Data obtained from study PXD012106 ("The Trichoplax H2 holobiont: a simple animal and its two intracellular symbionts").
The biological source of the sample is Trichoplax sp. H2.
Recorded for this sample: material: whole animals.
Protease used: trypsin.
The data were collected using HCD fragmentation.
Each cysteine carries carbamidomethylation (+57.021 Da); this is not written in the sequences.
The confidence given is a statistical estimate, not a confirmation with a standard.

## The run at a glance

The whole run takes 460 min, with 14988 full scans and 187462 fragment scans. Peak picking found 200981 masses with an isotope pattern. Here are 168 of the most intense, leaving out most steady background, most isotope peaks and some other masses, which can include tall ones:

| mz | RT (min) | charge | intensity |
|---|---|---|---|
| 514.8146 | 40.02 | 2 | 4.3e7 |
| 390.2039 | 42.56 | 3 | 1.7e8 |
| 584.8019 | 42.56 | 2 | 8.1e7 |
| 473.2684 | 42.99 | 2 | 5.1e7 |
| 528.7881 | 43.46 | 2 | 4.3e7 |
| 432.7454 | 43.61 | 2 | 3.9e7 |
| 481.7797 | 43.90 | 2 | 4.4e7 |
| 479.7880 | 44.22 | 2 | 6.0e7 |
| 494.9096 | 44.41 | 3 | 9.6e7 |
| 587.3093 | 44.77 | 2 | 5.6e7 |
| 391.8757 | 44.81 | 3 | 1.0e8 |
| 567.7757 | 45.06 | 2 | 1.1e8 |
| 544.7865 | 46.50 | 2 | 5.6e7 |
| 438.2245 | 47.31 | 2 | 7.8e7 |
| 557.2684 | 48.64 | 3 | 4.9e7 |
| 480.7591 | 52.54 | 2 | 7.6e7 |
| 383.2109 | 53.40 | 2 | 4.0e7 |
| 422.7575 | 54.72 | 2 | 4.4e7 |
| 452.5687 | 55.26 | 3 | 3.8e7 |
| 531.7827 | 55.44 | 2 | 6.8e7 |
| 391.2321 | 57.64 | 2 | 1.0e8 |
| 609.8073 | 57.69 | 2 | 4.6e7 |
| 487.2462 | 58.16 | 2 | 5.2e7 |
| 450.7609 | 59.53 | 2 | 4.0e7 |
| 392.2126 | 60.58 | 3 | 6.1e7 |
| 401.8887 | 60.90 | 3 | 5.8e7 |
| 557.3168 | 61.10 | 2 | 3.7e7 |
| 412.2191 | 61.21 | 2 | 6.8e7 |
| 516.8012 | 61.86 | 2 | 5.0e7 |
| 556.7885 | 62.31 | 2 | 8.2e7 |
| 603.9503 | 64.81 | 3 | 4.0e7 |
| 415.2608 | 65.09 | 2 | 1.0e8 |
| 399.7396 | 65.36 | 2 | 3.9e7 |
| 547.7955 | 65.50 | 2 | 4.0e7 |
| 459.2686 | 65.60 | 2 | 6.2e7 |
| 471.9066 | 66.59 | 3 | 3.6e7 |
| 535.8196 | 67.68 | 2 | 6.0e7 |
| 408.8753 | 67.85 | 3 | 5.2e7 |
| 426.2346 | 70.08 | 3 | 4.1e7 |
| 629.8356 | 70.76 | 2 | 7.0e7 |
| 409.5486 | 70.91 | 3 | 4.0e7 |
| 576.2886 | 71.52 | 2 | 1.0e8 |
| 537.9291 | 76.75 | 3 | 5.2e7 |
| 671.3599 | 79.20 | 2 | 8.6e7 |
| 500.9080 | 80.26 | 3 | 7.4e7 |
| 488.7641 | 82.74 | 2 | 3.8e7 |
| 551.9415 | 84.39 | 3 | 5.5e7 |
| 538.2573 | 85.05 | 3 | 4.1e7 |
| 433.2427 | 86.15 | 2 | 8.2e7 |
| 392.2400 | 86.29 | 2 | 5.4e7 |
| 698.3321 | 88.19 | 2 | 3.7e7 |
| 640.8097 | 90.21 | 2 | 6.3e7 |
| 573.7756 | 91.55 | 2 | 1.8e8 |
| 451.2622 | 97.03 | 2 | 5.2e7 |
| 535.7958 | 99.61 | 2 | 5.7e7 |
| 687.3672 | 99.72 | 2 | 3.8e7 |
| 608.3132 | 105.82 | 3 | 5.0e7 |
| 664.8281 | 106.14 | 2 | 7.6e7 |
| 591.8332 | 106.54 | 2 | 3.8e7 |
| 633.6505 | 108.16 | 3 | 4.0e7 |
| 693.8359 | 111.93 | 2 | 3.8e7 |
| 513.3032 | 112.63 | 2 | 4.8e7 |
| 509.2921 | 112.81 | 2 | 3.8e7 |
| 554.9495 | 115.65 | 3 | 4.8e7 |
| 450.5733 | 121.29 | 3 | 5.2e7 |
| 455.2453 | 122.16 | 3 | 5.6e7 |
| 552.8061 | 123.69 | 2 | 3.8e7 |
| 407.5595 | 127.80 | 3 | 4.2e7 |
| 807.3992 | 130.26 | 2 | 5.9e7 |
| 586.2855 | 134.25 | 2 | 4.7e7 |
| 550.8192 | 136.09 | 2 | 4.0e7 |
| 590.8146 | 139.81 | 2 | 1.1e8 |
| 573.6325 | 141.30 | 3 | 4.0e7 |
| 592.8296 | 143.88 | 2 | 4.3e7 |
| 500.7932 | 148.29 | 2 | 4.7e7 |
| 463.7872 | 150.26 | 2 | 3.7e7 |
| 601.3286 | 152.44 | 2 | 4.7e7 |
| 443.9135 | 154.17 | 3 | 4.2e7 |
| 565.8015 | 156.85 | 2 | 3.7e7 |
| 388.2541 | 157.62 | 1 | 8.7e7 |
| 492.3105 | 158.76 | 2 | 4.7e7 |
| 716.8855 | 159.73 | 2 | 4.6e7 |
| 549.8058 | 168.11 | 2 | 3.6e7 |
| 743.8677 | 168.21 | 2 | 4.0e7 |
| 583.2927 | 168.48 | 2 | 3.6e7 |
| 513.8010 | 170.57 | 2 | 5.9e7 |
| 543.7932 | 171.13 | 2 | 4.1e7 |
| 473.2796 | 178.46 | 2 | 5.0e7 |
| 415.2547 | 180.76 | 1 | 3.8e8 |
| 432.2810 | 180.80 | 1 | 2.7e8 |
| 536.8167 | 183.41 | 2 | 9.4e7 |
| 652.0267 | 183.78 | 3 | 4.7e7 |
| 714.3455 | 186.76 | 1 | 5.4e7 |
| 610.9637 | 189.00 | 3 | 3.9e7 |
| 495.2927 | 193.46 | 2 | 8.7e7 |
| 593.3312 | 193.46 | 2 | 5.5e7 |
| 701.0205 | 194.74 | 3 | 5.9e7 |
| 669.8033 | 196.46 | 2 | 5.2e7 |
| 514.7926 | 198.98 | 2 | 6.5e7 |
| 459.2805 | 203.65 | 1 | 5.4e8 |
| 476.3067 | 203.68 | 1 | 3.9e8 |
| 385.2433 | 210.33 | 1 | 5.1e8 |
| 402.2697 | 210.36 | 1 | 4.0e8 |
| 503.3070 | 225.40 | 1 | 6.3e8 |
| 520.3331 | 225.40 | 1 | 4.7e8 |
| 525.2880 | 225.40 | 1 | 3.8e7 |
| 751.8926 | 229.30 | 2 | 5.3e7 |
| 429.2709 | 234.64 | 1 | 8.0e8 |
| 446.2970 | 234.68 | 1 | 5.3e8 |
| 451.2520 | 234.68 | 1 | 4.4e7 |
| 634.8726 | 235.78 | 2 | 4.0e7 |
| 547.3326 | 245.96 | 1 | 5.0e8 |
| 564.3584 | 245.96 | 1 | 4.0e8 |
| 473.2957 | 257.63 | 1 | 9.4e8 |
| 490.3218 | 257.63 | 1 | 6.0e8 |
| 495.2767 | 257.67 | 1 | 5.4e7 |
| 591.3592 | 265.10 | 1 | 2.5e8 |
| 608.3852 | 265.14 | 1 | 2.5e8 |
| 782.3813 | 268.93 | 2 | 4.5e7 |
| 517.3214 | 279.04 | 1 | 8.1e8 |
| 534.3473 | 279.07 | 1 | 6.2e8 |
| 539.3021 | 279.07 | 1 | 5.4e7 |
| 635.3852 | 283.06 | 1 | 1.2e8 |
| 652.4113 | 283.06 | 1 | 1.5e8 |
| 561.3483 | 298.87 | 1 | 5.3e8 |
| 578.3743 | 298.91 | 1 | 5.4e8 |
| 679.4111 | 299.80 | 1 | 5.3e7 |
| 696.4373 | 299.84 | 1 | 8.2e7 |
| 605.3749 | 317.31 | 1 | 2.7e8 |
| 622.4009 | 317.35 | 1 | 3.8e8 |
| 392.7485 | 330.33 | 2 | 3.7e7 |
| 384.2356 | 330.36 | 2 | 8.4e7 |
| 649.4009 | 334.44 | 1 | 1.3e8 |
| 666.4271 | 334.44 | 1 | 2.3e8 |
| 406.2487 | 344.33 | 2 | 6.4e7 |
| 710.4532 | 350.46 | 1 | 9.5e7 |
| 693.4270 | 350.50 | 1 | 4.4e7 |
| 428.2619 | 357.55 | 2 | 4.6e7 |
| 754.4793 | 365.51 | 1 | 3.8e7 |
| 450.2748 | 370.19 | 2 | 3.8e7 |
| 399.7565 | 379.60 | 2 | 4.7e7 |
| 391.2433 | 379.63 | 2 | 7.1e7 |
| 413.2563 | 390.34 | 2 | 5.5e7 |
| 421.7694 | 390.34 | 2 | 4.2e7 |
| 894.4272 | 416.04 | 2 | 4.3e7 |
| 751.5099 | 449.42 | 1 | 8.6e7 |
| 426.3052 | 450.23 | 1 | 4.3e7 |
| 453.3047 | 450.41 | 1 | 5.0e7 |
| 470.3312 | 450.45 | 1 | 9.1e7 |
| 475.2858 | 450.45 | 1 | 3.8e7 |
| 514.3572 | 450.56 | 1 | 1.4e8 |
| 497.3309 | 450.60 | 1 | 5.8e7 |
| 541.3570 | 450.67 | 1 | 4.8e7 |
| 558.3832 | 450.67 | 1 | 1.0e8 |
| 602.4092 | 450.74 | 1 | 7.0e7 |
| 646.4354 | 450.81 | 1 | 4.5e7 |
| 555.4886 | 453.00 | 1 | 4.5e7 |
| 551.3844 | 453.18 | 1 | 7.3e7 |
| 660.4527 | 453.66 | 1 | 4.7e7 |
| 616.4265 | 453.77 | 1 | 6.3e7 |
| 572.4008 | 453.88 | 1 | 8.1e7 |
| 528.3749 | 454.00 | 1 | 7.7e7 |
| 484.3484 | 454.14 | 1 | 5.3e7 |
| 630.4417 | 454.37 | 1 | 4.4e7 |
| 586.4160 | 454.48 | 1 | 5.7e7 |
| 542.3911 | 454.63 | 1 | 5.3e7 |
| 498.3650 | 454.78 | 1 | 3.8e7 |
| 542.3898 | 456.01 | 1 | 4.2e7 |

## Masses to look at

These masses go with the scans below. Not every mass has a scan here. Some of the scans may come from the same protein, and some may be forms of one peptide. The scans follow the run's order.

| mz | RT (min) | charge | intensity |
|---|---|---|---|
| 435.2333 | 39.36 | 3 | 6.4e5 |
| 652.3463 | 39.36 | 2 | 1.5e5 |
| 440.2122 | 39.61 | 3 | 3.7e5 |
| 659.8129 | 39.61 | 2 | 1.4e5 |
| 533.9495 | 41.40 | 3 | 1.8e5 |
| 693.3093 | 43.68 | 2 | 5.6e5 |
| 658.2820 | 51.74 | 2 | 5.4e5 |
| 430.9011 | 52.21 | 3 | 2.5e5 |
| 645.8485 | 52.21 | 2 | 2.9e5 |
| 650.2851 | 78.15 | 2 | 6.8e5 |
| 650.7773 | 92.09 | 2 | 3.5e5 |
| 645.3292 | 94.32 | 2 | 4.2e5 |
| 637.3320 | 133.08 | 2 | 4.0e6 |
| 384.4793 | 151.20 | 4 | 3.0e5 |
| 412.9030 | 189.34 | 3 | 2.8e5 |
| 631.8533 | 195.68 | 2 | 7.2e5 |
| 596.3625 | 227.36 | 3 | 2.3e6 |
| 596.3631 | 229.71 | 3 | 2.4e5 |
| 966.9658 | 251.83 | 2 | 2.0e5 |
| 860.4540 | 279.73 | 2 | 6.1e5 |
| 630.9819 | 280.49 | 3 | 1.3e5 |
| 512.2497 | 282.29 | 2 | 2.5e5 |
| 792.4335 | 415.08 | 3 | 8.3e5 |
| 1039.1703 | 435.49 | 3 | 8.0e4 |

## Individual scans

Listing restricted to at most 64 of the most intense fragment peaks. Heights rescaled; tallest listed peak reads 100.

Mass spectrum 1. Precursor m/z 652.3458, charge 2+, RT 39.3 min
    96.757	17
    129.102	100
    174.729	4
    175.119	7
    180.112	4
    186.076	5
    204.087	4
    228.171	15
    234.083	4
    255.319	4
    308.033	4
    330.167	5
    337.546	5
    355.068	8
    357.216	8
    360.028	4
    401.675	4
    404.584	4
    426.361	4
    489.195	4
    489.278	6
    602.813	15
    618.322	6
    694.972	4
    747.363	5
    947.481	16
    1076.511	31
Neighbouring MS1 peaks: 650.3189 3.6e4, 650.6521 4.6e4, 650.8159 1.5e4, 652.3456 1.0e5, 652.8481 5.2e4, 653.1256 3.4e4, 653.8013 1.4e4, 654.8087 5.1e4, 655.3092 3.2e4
Putative peptide: VKESLEEDAKR [0.99]
Source protein: Uncharacterized protein (TRIADDRAFT_58910, B3S406, Trichoplax adhaerens)
Interpreted peaks:
y1 175.12
b2 228.17
int ESL 330.17
b3 357.22
y4 489.28
y10²⁺ 602.81
y5 618.32
y6 747.36
y8 947.48
y9 1076.51

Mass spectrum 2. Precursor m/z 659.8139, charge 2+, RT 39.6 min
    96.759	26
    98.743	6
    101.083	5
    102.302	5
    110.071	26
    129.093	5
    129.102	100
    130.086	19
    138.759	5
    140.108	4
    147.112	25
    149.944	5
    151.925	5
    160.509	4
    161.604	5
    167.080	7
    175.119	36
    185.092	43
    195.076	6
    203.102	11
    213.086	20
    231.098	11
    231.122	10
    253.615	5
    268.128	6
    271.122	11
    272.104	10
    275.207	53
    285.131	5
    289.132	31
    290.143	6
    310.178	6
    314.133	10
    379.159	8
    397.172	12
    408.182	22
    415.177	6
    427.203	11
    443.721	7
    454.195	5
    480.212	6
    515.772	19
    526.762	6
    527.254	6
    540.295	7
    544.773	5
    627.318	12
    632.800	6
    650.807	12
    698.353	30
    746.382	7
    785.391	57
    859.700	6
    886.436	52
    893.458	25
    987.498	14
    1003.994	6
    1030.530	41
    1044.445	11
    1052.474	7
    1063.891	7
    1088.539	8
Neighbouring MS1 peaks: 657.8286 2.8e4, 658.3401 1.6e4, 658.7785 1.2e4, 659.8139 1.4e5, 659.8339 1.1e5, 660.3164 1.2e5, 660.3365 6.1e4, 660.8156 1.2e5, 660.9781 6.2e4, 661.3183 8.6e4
Putative peptide: ETTTTSASLHDR [0.99]
Source protein: dolichyl-phosphate-mannose--protein mannosyltransferase (TRIADDRAFT_53341, B3RNY9, Trichoplax adhaerens)
Interpreted peaks:
H immonium 110.07
y1 175.12
a2 203.10
b2-H2O 213.09
b2 231.10
y2 290.14
b3-H2O 314.13
b4-H2O 415.18
y3 427.20
y8²⁺ 443.72
y4 540.30
y10²⁺ 544.77
y5 627.32
precursor-H2O²⁺ 650.81
y6 698.35
y7 785.39
y8 886.44
y9 987.50
y10 1088.54

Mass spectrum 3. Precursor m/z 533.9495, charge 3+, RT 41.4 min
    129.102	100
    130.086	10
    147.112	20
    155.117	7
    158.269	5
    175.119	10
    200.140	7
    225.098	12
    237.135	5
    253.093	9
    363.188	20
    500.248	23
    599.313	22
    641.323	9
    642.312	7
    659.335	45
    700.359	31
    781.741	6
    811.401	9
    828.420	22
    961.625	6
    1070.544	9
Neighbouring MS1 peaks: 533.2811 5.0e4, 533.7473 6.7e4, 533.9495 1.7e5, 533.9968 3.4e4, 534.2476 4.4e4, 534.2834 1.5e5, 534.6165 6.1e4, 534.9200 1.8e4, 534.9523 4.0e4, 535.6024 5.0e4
Putative peptide: KATTQELQTVHSEK [0.99]
Source protein: histone deacetylase (TRIADDRAFT_23354, B3RQL7, Trichoplax adhaerens)
Interpreted peaks:
y1-H2O 129.10
y1-NH3 130.09
y1 147.11
b2 200.14
int HS 225.10
int VH 237.14
y3 363.19
y4 500.25
y5 599.31
b6-H2O 641.32
b6-NH3 642.31
b6 659.34
y6 700.36
y7-NH3 811.40
y7 828.42
y9 1070.54

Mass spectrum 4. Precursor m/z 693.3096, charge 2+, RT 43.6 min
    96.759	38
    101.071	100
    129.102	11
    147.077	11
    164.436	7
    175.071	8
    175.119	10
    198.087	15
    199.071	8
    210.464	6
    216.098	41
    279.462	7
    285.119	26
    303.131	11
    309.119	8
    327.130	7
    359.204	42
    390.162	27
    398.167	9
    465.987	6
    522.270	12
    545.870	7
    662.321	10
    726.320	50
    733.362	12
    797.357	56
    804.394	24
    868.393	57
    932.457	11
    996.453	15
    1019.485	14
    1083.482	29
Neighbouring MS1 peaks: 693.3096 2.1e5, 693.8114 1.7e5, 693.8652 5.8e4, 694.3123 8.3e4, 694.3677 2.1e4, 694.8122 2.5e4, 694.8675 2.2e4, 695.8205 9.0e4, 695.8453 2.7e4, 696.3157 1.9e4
Putative peptide: not identified

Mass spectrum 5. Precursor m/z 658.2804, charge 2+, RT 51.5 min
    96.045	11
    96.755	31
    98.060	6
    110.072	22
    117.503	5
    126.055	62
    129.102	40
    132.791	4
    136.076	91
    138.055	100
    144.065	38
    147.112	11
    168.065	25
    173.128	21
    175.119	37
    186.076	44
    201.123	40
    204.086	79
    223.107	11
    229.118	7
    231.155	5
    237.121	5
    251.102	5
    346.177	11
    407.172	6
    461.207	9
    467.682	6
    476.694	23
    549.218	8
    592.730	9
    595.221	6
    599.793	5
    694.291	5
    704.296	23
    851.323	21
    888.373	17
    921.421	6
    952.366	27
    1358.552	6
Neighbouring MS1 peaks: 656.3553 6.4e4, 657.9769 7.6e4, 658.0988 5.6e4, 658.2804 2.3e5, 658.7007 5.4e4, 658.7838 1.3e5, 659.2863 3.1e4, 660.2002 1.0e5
Putative peptide: ISYTM(+15.99)NENGDR [0.99]
Source protein: Translocon-associated protein subunit beta (TRIADDRAFT_61383, B3SAU5, Trichoplax adhaerens)
Interpreted peaks:
Y immonium 136.08
a2 173.13
y1 175.12
b2 201.12
b3-H2O 346.18
y4 461.21
y8-H2O²⁺ 467.68
y8²⁺ 476.69
y9-H2O²⁺ 549.22
y10-H2O²⁺ 592.73
y6 704.30
y7 851.32
y8-CH4SO 888.37
y8 952.37

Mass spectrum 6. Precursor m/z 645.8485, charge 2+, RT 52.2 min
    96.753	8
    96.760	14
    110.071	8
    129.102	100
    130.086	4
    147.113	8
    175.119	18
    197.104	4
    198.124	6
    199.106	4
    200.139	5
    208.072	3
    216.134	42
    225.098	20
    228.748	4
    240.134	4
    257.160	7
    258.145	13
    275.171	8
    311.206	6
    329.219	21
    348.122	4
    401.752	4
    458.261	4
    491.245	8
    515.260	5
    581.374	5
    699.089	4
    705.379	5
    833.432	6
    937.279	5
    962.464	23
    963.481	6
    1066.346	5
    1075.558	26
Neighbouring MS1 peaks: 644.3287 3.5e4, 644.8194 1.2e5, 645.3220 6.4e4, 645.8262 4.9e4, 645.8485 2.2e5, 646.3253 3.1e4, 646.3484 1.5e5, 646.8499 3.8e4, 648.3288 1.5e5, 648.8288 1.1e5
Putative peptide: SKLEQTISEQK [0.99]
Source protein: Nudix hydrolase domain-containing protein (TRIADDRAFT_60588, B3S8M2, Trichoplax adhaerens)
Interpreted peaks:
y1-H2O 129.10
y1-NH3 130.09
y1 147.11
b2-H2O 198.12
b2-NH3 199.11
b2 216.13
y2-H2O 257.16
y2-NH3 258.15
y2 275.17
b3-H2O 311.21
b3 329.22
b4 458.26
y4 491.25
y6 705.38
y7 833.43
y8 962.46
y9 1075.56

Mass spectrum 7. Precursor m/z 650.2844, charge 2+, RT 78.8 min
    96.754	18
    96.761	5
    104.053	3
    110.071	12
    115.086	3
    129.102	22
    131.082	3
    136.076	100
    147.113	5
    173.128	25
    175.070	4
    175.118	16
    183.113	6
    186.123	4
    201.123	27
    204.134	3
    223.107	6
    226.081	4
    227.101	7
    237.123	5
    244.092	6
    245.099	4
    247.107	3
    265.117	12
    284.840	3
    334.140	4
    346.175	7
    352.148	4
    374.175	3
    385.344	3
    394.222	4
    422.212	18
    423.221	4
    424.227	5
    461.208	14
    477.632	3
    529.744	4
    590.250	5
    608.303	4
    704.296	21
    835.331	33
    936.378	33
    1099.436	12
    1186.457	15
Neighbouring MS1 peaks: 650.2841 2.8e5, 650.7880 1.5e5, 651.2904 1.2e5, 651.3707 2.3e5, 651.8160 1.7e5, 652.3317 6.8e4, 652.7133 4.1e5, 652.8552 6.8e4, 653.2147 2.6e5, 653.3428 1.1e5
Relative to scan 5, the neutral mass is about 15.99 Da lighter. The peaks in common include that scan's b2, y1, y4 and y6. Moved by the same mass: that scan's y7 to 835.33, y8 to 936.38.
Putative peptide: ISYTMNENGDR [0.99]
Source protein: Translocon-associated protein subunit beta (TRIADDRAFT_61383, B3SAU5, Trichoplax adhaerens)
Interpreted peaks:
M immonium 104.05
Y immonium 136.08
a2 173.13
y1 175.12
b2-H2O 183.11
b2 201.12
int NE-H2O 226.08
int YT-CO 237.12
int NE 244.09
int YT-H2O 247.11
int YT 265.12
int SYT-H2O 334.14
b3-H2O 346.18
int SYT 352.15
y4 461.21
y5 590.25
y6 704.30
y7 835.33
y8 936.38
y9 1099.44

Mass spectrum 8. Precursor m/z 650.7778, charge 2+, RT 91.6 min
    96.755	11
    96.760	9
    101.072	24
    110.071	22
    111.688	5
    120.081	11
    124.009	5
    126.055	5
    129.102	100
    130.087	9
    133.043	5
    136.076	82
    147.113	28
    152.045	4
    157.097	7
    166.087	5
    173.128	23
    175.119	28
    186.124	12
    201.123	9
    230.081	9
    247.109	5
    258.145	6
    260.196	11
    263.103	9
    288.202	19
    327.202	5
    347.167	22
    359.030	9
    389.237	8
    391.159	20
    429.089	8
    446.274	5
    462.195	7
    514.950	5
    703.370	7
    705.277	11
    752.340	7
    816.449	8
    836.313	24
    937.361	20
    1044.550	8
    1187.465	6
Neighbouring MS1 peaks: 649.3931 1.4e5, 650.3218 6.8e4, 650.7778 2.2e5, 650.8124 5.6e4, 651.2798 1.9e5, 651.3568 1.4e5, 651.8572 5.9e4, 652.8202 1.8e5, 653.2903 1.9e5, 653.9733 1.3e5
Relative to scan 7, the neutral mass is about 0.99 Da heavier. Recurring here: scan 7's b2 and y1. Moved by the same mass: scan 7's y4 to 462.20, y6 to 705.28, y7 to 836.31, y8 to 937.36.
Putative peptide: ISYTMNEN(+0.98)GDR [0.99]
Source protein: Translocon-associated protein subunit beta (TRIADDRAFT_61383, B3SAU5, Trichoplax adhaerens)
Interpreted peaks:
Y immonium 136.08
a2 173.13
y1 175.12
b2 201.12
y3 347.17
y4 462.20
y6 705.28
y7 836.31
y8 937.36
y10 1187.47

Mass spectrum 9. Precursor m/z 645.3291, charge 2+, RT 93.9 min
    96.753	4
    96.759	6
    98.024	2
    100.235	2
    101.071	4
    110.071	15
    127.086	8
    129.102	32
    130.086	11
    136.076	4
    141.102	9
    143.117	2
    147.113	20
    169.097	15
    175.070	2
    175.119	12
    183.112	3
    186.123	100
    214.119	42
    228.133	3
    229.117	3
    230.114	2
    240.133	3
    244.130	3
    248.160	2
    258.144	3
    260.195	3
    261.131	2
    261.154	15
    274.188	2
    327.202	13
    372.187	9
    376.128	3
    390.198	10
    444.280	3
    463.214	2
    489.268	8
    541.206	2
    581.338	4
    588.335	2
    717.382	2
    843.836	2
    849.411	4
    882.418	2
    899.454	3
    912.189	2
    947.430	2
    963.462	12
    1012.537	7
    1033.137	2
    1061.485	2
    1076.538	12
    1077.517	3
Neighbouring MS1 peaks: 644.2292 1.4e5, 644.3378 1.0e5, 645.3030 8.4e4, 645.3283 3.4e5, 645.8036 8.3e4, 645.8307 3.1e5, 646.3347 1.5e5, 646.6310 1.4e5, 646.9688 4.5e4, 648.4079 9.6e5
Putative peptide: NVLNNM(+15.99)VVENK [0.99]
Source protein: Translocon-associated protein subunit beta (TRIADDRAFT_61383, B3SAU5, Trichoplax adhaerens)
Interpreted peaks:
y1-H2O 129.10
y1-NH3 130.09
y1 147.11
a2 186.12
b2 214.12
int LN 228.13
int VE 229.12
y2-NH3 244.13
y2 261.15
b3 327.20
y3-H2O 372.19
int NNM(+15.99) 376.13
y3 390.20
y4 489.27
y5 588.34
y7 849.41
y8-CH4SO 899.45
y8 963.46
y9-CH4SO 1012.54
y9 1076.54

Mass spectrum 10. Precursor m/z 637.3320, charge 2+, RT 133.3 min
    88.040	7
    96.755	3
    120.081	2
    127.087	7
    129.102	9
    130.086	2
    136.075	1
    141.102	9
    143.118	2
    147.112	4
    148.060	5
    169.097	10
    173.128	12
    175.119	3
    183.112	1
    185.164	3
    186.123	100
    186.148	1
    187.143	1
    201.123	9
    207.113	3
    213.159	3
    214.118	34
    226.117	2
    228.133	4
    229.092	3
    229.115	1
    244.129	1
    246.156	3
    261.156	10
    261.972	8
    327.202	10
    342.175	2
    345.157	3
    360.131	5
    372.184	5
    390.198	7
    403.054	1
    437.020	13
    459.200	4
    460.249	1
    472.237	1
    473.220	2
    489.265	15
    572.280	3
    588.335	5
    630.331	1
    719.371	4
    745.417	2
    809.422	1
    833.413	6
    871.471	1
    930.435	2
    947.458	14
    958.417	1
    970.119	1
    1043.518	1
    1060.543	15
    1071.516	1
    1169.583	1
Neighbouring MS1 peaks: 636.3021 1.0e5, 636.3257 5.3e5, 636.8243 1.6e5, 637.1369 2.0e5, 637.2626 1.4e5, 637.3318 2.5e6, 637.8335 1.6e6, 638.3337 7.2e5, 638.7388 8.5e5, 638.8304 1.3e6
Relative to scan 9, the neutral mass is about 15.99 Da lighter. Recurring here: scan 9's b2, b3, y1, y2, y3, y4 and y5. Moved by the same mass: that scan's y7 to 833.41, y8 to 947.46, y9 to 1060.54.
Putative peptide: NVLNNMVVENK [0.99]
Source protein: Translocon-associated protein subunit beta (TRIADDRAFT_61383, B3SAU5, Trichoplax adhaerens)
Interpreted peaks:
y1-H2O 129.10
y1-NH3 130.09
y1 147.11
int VL-CO 185.16
a2 186.12
int VE-CO 201.12
int VL 213.16
b2 214.12
int LN 228.13
int NN 229.09
int VE 229.12
y2-NH3 244.13
y2 261.16
b3 327.20
int LNN 342.18
int NMV 345.16
int NNM 360.13
y3-H2O 372.18
y3 390.20
int NNMV 459.20
y4-NH3 472.24
y4 489.27
y5 588.34
y6 719.37
y7 833.41
y8-NH3 930.44
y8 947.46
y9-NH3 1043.52
y9 1060.54

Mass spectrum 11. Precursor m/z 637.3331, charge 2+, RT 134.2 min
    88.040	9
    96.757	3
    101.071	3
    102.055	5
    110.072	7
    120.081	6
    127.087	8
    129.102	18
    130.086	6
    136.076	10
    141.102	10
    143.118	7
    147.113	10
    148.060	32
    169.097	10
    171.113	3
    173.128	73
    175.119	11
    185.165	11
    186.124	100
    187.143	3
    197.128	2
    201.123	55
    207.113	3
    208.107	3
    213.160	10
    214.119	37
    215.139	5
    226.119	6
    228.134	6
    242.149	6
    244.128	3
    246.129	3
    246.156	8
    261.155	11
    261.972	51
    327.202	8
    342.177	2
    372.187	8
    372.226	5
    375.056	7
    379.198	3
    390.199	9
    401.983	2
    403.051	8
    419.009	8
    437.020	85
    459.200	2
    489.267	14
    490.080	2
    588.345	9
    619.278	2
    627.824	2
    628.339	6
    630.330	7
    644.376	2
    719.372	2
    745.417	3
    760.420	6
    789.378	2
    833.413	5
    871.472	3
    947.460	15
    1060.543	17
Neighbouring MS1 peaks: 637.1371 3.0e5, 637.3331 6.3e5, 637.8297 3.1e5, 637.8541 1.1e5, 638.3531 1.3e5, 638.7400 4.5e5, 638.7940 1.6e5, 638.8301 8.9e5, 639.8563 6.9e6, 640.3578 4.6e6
Same precursor as scan 10. Recurring here: that scan's y1, y2, y3, y4, y6, y7, y8 and y9.
Putative peptide: NVLNNMVVENK [0.99]
Source protein: Translocon-associated protein subunit beta (TRIADDRAFT_61383, B3SAU5, Trichoplax adhaerens)
Interpreted peaks:
E immonium 102.06
y1-H2O 129.10
y1-NH3 130.09
y1 147.11
a2 186.12
b2 214.12
y2-NH3 244.13
y2 261.16
b3 327.20
int LNN 342.18
y3-H2O 372.19
y3 390.20
int NNMV 459.20
y4 489.27
y6 719.37
y7 833.41
y8 947.46
y9 1060.54

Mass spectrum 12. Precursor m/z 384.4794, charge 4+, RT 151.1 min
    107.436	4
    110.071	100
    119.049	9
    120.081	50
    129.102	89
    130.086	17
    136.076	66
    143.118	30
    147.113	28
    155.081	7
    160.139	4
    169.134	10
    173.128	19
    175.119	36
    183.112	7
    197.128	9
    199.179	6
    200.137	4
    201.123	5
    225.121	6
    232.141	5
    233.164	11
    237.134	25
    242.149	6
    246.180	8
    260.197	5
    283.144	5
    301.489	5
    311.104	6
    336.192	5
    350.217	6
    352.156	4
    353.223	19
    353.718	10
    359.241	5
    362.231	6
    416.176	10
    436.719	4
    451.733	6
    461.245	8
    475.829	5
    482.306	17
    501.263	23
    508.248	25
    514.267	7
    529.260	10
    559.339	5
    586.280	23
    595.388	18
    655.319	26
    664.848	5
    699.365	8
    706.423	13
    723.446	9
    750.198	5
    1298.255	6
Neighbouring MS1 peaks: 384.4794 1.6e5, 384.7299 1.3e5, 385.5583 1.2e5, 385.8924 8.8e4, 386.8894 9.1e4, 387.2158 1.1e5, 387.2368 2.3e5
Putative peptide: AVKDGDIIQLVHVK [0.98]
Source protein: dolichyl-phosphate-mannose--protein mannosyltransferase (TRIADDRAFT_53341, B3RNY9, Trichoplax adhaerens)
Interpreted peaks:
H immonium 110.07
y1-H2O 129.10
y1-NH3 130.09
a2 143.12
y1 147.11
y2 246.18
int LVH 350.22
y6-NH3²⁺ 353.72
y6²⁺ 362.23
int KDGD 416.18
y4 482.31
b6 586.28
y5 595.39
b7 699.37
y6-NH3 706.42
y6 723.45

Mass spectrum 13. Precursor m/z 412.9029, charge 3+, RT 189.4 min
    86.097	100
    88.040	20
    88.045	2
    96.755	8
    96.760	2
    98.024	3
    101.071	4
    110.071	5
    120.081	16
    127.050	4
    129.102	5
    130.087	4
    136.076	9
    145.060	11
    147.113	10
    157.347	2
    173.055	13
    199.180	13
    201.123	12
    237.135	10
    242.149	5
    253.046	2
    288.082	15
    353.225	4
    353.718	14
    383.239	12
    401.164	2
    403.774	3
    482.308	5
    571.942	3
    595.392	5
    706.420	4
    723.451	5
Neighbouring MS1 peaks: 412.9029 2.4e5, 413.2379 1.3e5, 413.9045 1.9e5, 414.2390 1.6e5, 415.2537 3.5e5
Relative to scan 12, the neutral mass is about 298.20 Da lighter. Shared peaks include that scan's y1, y4, y5 and y6. Shifted by that mass: that scan's b6 to 288.08 (b3 here), b7 to 401.16 (b4 here).
Putative peptide: DGDIIQLVHVK [0.99]
Source protein: dolichyl-phosphate-mannose--protein mannosyltransferase (TRIADDRAFT_53341, B3RNY9, Trichoplax adhaerens)
Interpreted peaks:
L/I immonium 86.10
a1 88.04
Q immonium 101.07
H immonium 110.07
y1-H2O 129.10
y1-NH3 130.09
a2 145.06
y1 147.11
b2 173.06
int VH 237.14
int IQ 242.15
b3 288.08
y6-NH3²⁺ 353.72
y3 383.24
b4 401.16
y4 482.31
y5 595.39
y6-NH3 706.42
y6 723.45

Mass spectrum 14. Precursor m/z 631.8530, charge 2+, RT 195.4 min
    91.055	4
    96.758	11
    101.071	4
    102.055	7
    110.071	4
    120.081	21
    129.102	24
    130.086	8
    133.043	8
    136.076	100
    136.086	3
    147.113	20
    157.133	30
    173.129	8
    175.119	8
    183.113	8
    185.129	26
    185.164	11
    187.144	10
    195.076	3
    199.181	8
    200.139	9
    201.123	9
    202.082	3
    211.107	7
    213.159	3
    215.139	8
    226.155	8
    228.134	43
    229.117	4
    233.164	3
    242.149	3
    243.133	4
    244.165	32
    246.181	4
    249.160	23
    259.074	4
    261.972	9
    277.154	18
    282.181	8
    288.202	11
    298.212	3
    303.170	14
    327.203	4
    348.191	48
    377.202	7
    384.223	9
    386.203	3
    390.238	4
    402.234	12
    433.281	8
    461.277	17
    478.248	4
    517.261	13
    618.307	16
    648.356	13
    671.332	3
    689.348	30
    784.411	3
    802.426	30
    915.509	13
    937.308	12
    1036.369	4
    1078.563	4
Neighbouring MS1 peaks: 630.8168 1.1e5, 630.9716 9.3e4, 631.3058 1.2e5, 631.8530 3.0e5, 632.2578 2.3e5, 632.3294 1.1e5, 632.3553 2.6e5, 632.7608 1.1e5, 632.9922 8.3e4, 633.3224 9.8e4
Putative peptide: YIALLANEVEK [0.98]
Source protein: Uncharacterized protein (TRIADDRAFT_58805, B3S3Q3, Trichoplax adhaerens)
Interpreted peaks:
E immonium 102.06
y1-H2O 129.10
y1-NH3 130.09
Y immonium 136.08
y1 147.11
int IA-CO 157.13
int IA 185.13
int EV-CO 201.12
int EV-H2O 211.11
int EV 229.12
a2 249.16
b2 277.15
int IAL 298.21
b3 348.19
a4 433.28
b4 461.28
y5 618.31
y6-H2O 671.33
y6 689.35
y7-H2O 784.41
y7 802.43
y8 915.51

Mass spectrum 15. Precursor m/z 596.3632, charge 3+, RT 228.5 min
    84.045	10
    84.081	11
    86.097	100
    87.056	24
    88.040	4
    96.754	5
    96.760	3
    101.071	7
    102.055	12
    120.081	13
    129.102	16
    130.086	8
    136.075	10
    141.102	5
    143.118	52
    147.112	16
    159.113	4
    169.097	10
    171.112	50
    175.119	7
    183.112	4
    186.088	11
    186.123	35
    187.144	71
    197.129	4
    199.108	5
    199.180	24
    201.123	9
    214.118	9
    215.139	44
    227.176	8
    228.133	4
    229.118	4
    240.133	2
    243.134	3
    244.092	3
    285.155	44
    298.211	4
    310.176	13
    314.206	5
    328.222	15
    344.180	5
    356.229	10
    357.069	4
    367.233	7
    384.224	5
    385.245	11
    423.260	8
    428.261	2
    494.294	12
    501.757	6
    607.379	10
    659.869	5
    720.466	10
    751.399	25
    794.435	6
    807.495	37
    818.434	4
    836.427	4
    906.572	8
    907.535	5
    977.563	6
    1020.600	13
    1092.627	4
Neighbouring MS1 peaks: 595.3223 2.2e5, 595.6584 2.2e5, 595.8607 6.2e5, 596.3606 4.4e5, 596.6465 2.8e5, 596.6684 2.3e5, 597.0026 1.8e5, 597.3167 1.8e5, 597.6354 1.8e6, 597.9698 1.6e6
Putative peptide: not identified
Some peaks fit a peptide that may have been co-isolated: VANVSLLALYK, 2+, precursor 595.86. Ions: y1 147.11, b2 171.11, b3 285.16, y2 310.18, b4 384.22, y3 423.26, y4 494.29, y5 607.38, y6 720.47, y7 807.50, y8 906.57

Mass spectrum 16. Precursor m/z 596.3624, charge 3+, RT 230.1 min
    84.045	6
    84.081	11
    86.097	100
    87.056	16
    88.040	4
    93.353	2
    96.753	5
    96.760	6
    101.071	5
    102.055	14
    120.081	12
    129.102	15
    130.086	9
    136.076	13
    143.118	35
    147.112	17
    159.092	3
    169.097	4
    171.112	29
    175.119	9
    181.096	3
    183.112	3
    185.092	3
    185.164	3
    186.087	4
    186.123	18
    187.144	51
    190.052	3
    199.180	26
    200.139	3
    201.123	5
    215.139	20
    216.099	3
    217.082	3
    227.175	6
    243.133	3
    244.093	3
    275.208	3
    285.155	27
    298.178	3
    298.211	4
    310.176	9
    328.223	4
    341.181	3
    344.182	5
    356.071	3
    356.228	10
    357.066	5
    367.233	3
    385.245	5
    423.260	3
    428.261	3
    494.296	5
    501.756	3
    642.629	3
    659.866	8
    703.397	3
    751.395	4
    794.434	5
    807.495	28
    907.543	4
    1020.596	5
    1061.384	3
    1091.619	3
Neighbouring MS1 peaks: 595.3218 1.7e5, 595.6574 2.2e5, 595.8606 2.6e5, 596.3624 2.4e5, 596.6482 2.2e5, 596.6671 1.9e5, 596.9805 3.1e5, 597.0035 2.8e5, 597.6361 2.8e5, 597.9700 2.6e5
Putative peptide: no peptide assigned

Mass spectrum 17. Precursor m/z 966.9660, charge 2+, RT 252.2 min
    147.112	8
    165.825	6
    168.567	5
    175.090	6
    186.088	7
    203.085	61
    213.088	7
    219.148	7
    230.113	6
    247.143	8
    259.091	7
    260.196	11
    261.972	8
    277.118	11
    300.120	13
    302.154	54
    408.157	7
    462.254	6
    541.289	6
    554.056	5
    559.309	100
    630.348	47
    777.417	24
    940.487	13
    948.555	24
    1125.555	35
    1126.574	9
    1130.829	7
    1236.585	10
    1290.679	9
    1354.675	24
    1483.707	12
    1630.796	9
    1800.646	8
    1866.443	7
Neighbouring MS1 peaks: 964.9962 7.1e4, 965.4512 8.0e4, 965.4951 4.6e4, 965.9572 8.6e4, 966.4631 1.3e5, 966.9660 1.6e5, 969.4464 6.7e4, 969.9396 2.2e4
Putative peptide: none found

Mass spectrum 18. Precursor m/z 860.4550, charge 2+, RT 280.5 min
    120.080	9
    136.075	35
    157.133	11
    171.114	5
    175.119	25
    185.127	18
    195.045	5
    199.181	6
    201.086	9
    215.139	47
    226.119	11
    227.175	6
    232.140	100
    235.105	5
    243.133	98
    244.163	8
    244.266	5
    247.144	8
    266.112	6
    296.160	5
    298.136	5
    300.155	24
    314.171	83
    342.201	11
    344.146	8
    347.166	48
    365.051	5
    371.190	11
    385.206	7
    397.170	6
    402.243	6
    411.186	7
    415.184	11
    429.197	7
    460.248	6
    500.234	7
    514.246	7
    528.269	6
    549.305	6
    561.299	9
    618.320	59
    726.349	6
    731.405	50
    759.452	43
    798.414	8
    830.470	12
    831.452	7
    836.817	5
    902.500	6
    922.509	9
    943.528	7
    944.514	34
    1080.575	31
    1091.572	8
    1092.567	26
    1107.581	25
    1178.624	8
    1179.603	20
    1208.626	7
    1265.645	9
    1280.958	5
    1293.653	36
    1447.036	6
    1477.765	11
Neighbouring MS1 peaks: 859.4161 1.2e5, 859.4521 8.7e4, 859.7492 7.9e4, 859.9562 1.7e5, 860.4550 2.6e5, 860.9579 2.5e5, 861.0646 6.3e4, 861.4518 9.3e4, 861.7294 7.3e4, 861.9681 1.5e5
Putative peptide: ELQELKYENRELR [0.35]
Source protein: EF-hand domain-containing protein (TRIADDRAFT_52869, B3RMN8, Trichoplax adhaerens), if the peptide is right
Interpreted peaks:
Y immonium 136.08
y1 175.12
a2 215.14
b2 243.13
b3 371.19
b4 500.23
y6-H2O 798.41
y8 1107.58
y11 1477.77

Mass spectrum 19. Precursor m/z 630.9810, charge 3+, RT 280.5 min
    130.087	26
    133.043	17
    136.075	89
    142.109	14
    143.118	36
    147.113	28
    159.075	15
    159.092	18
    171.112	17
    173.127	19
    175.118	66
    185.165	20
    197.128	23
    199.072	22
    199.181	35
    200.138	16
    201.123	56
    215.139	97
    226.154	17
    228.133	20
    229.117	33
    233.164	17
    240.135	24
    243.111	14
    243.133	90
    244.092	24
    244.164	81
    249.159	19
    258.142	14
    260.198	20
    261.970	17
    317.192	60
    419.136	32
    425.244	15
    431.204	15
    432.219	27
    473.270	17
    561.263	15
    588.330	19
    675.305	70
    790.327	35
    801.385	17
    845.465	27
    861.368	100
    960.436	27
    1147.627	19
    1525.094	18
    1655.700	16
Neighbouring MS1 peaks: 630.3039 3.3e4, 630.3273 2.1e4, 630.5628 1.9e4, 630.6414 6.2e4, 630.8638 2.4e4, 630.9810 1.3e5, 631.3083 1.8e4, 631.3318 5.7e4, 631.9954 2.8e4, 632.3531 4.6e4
Putative peptide: unidentified

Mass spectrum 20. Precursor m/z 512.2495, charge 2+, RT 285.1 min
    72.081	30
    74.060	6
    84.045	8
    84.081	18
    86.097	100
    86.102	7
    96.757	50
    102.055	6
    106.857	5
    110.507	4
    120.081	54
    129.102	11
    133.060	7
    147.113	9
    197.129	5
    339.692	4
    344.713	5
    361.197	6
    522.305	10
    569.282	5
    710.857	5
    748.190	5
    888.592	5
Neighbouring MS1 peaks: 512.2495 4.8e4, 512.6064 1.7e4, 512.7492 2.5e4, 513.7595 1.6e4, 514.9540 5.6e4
Putative peptide: none found

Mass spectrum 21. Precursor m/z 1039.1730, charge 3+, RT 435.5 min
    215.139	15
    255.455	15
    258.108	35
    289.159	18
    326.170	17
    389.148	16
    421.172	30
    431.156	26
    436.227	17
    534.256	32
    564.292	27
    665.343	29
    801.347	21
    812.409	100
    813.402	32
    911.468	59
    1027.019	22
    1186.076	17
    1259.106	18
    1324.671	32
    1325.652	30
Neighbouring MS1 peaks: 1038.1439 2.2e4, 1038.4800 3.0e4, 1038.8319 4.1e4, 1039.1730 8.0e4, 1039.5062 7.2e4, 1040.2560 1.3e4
Putative peptide: none found

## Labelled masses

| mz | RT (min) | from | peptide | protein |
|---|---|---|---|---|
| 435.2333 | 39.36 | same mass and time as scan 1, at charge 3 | VKESLEEDAKR | Uncharacterized protein (B3S406) |
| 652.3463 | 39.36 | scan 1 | VKESLEEDAKR | Uncharacterized protein (B3S406) |
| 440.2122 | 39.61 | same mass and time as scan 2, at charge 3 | ETTTTSASLHDR | dolichyl-phosphate-mannose--protein mannosyltransferase (B3RNY9) |
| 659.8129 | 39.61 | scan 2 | ETTTTSASLHDR | dolichyl-phosphate-mannose--protein mannosyltransferase (B3RNY9) |
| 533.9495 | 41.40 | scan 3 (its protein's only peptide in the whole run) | KATTQELQTVHSEK | histone deacetylase (B3RQL7) (rests on one peptide) |
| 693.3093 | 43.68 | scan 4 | unknown | - |
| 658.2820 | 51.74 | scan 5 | ISYTM(+15.99)NENGDR | Translocon-associated protein subunit beta (B3SAU5) |
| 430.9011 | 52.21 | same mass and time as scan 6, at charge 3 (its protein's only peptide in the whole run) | SKLEQTISEQK | Nudix hydrolase domain-containing protein (B3S8M2) (rests on one peptide) |
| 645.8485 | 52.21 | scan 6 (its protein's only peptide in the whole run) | SKLEQTISEQK | Nudix hydrolase domain-containing protein (B3S8M2) (rests on one peptide) |
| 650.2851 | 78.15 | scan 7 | ISYTMNENGDR | Translocon-associated protein subunit beta (B3SAU5) |
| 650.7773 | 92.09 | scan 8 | ISYTMNEN(+0.98)GDR | Translocon-associated protein subunit beta (B3SAU5) |
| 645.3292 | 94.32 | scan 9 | NVLNNM(+15.99)VVENK | Translocon-associated protein subunit beta (B3SAU5) |
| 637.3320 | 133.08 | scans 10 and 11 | NVLNNMVVENK | Translocon-associated protein subunit beta (B3SAU5) |
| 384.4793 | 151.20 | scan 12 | AVKDGDIIQLVHVK | dolichyl-phosphate-mannose--protein mannosyltransferase (B3RNY9) |
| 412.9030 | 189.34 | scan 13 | DGDIIQLVHVK | dolichyl-phosphate-mannose--protein mannosyltransferase (B3RNY9) |
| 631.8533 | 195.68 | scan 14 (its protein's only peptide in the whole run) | YIALLANEVEK | Uncharacterized protein (B3S3Q3) (rests on one peptide) |
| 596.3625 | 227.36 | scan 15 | unknown | - |
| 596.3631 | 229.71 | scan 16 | unknown | - |
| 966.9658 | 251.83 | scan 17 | unknown | - |
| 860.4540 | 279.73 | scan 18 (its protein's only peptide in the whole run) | ELQELKYENRELR (only a guess) | EF-hand domain-containing protein (B3RMN8), if the peptide is right (rests on one peptide) |
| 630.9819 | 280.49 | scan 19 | unknown | - |
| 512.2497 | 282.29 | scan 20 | unknown | - |
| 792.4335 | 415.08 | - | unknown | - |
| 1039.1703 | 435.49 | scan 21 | unknown | - |

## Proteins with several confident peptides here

- Scans 2, 12 and 13: 3 peptides of dolichyl-phosphate-mannose--protein mannosyltransferase (TRIADDRAFT_53341, B3RNY9, Trichoplax adhaerens). These scans cover residues 103-114 and 373-386 of its 533 residues.
- Scans 5, 7, 8, 9, 10 and 11: 2 peptides of Translocon-associated protein subunit beta (TRIADDRAFT_61383, B3SAU5, Trichoplax adhaerens). These scans cover residues 11-21 and 93-103 of its 166 residues.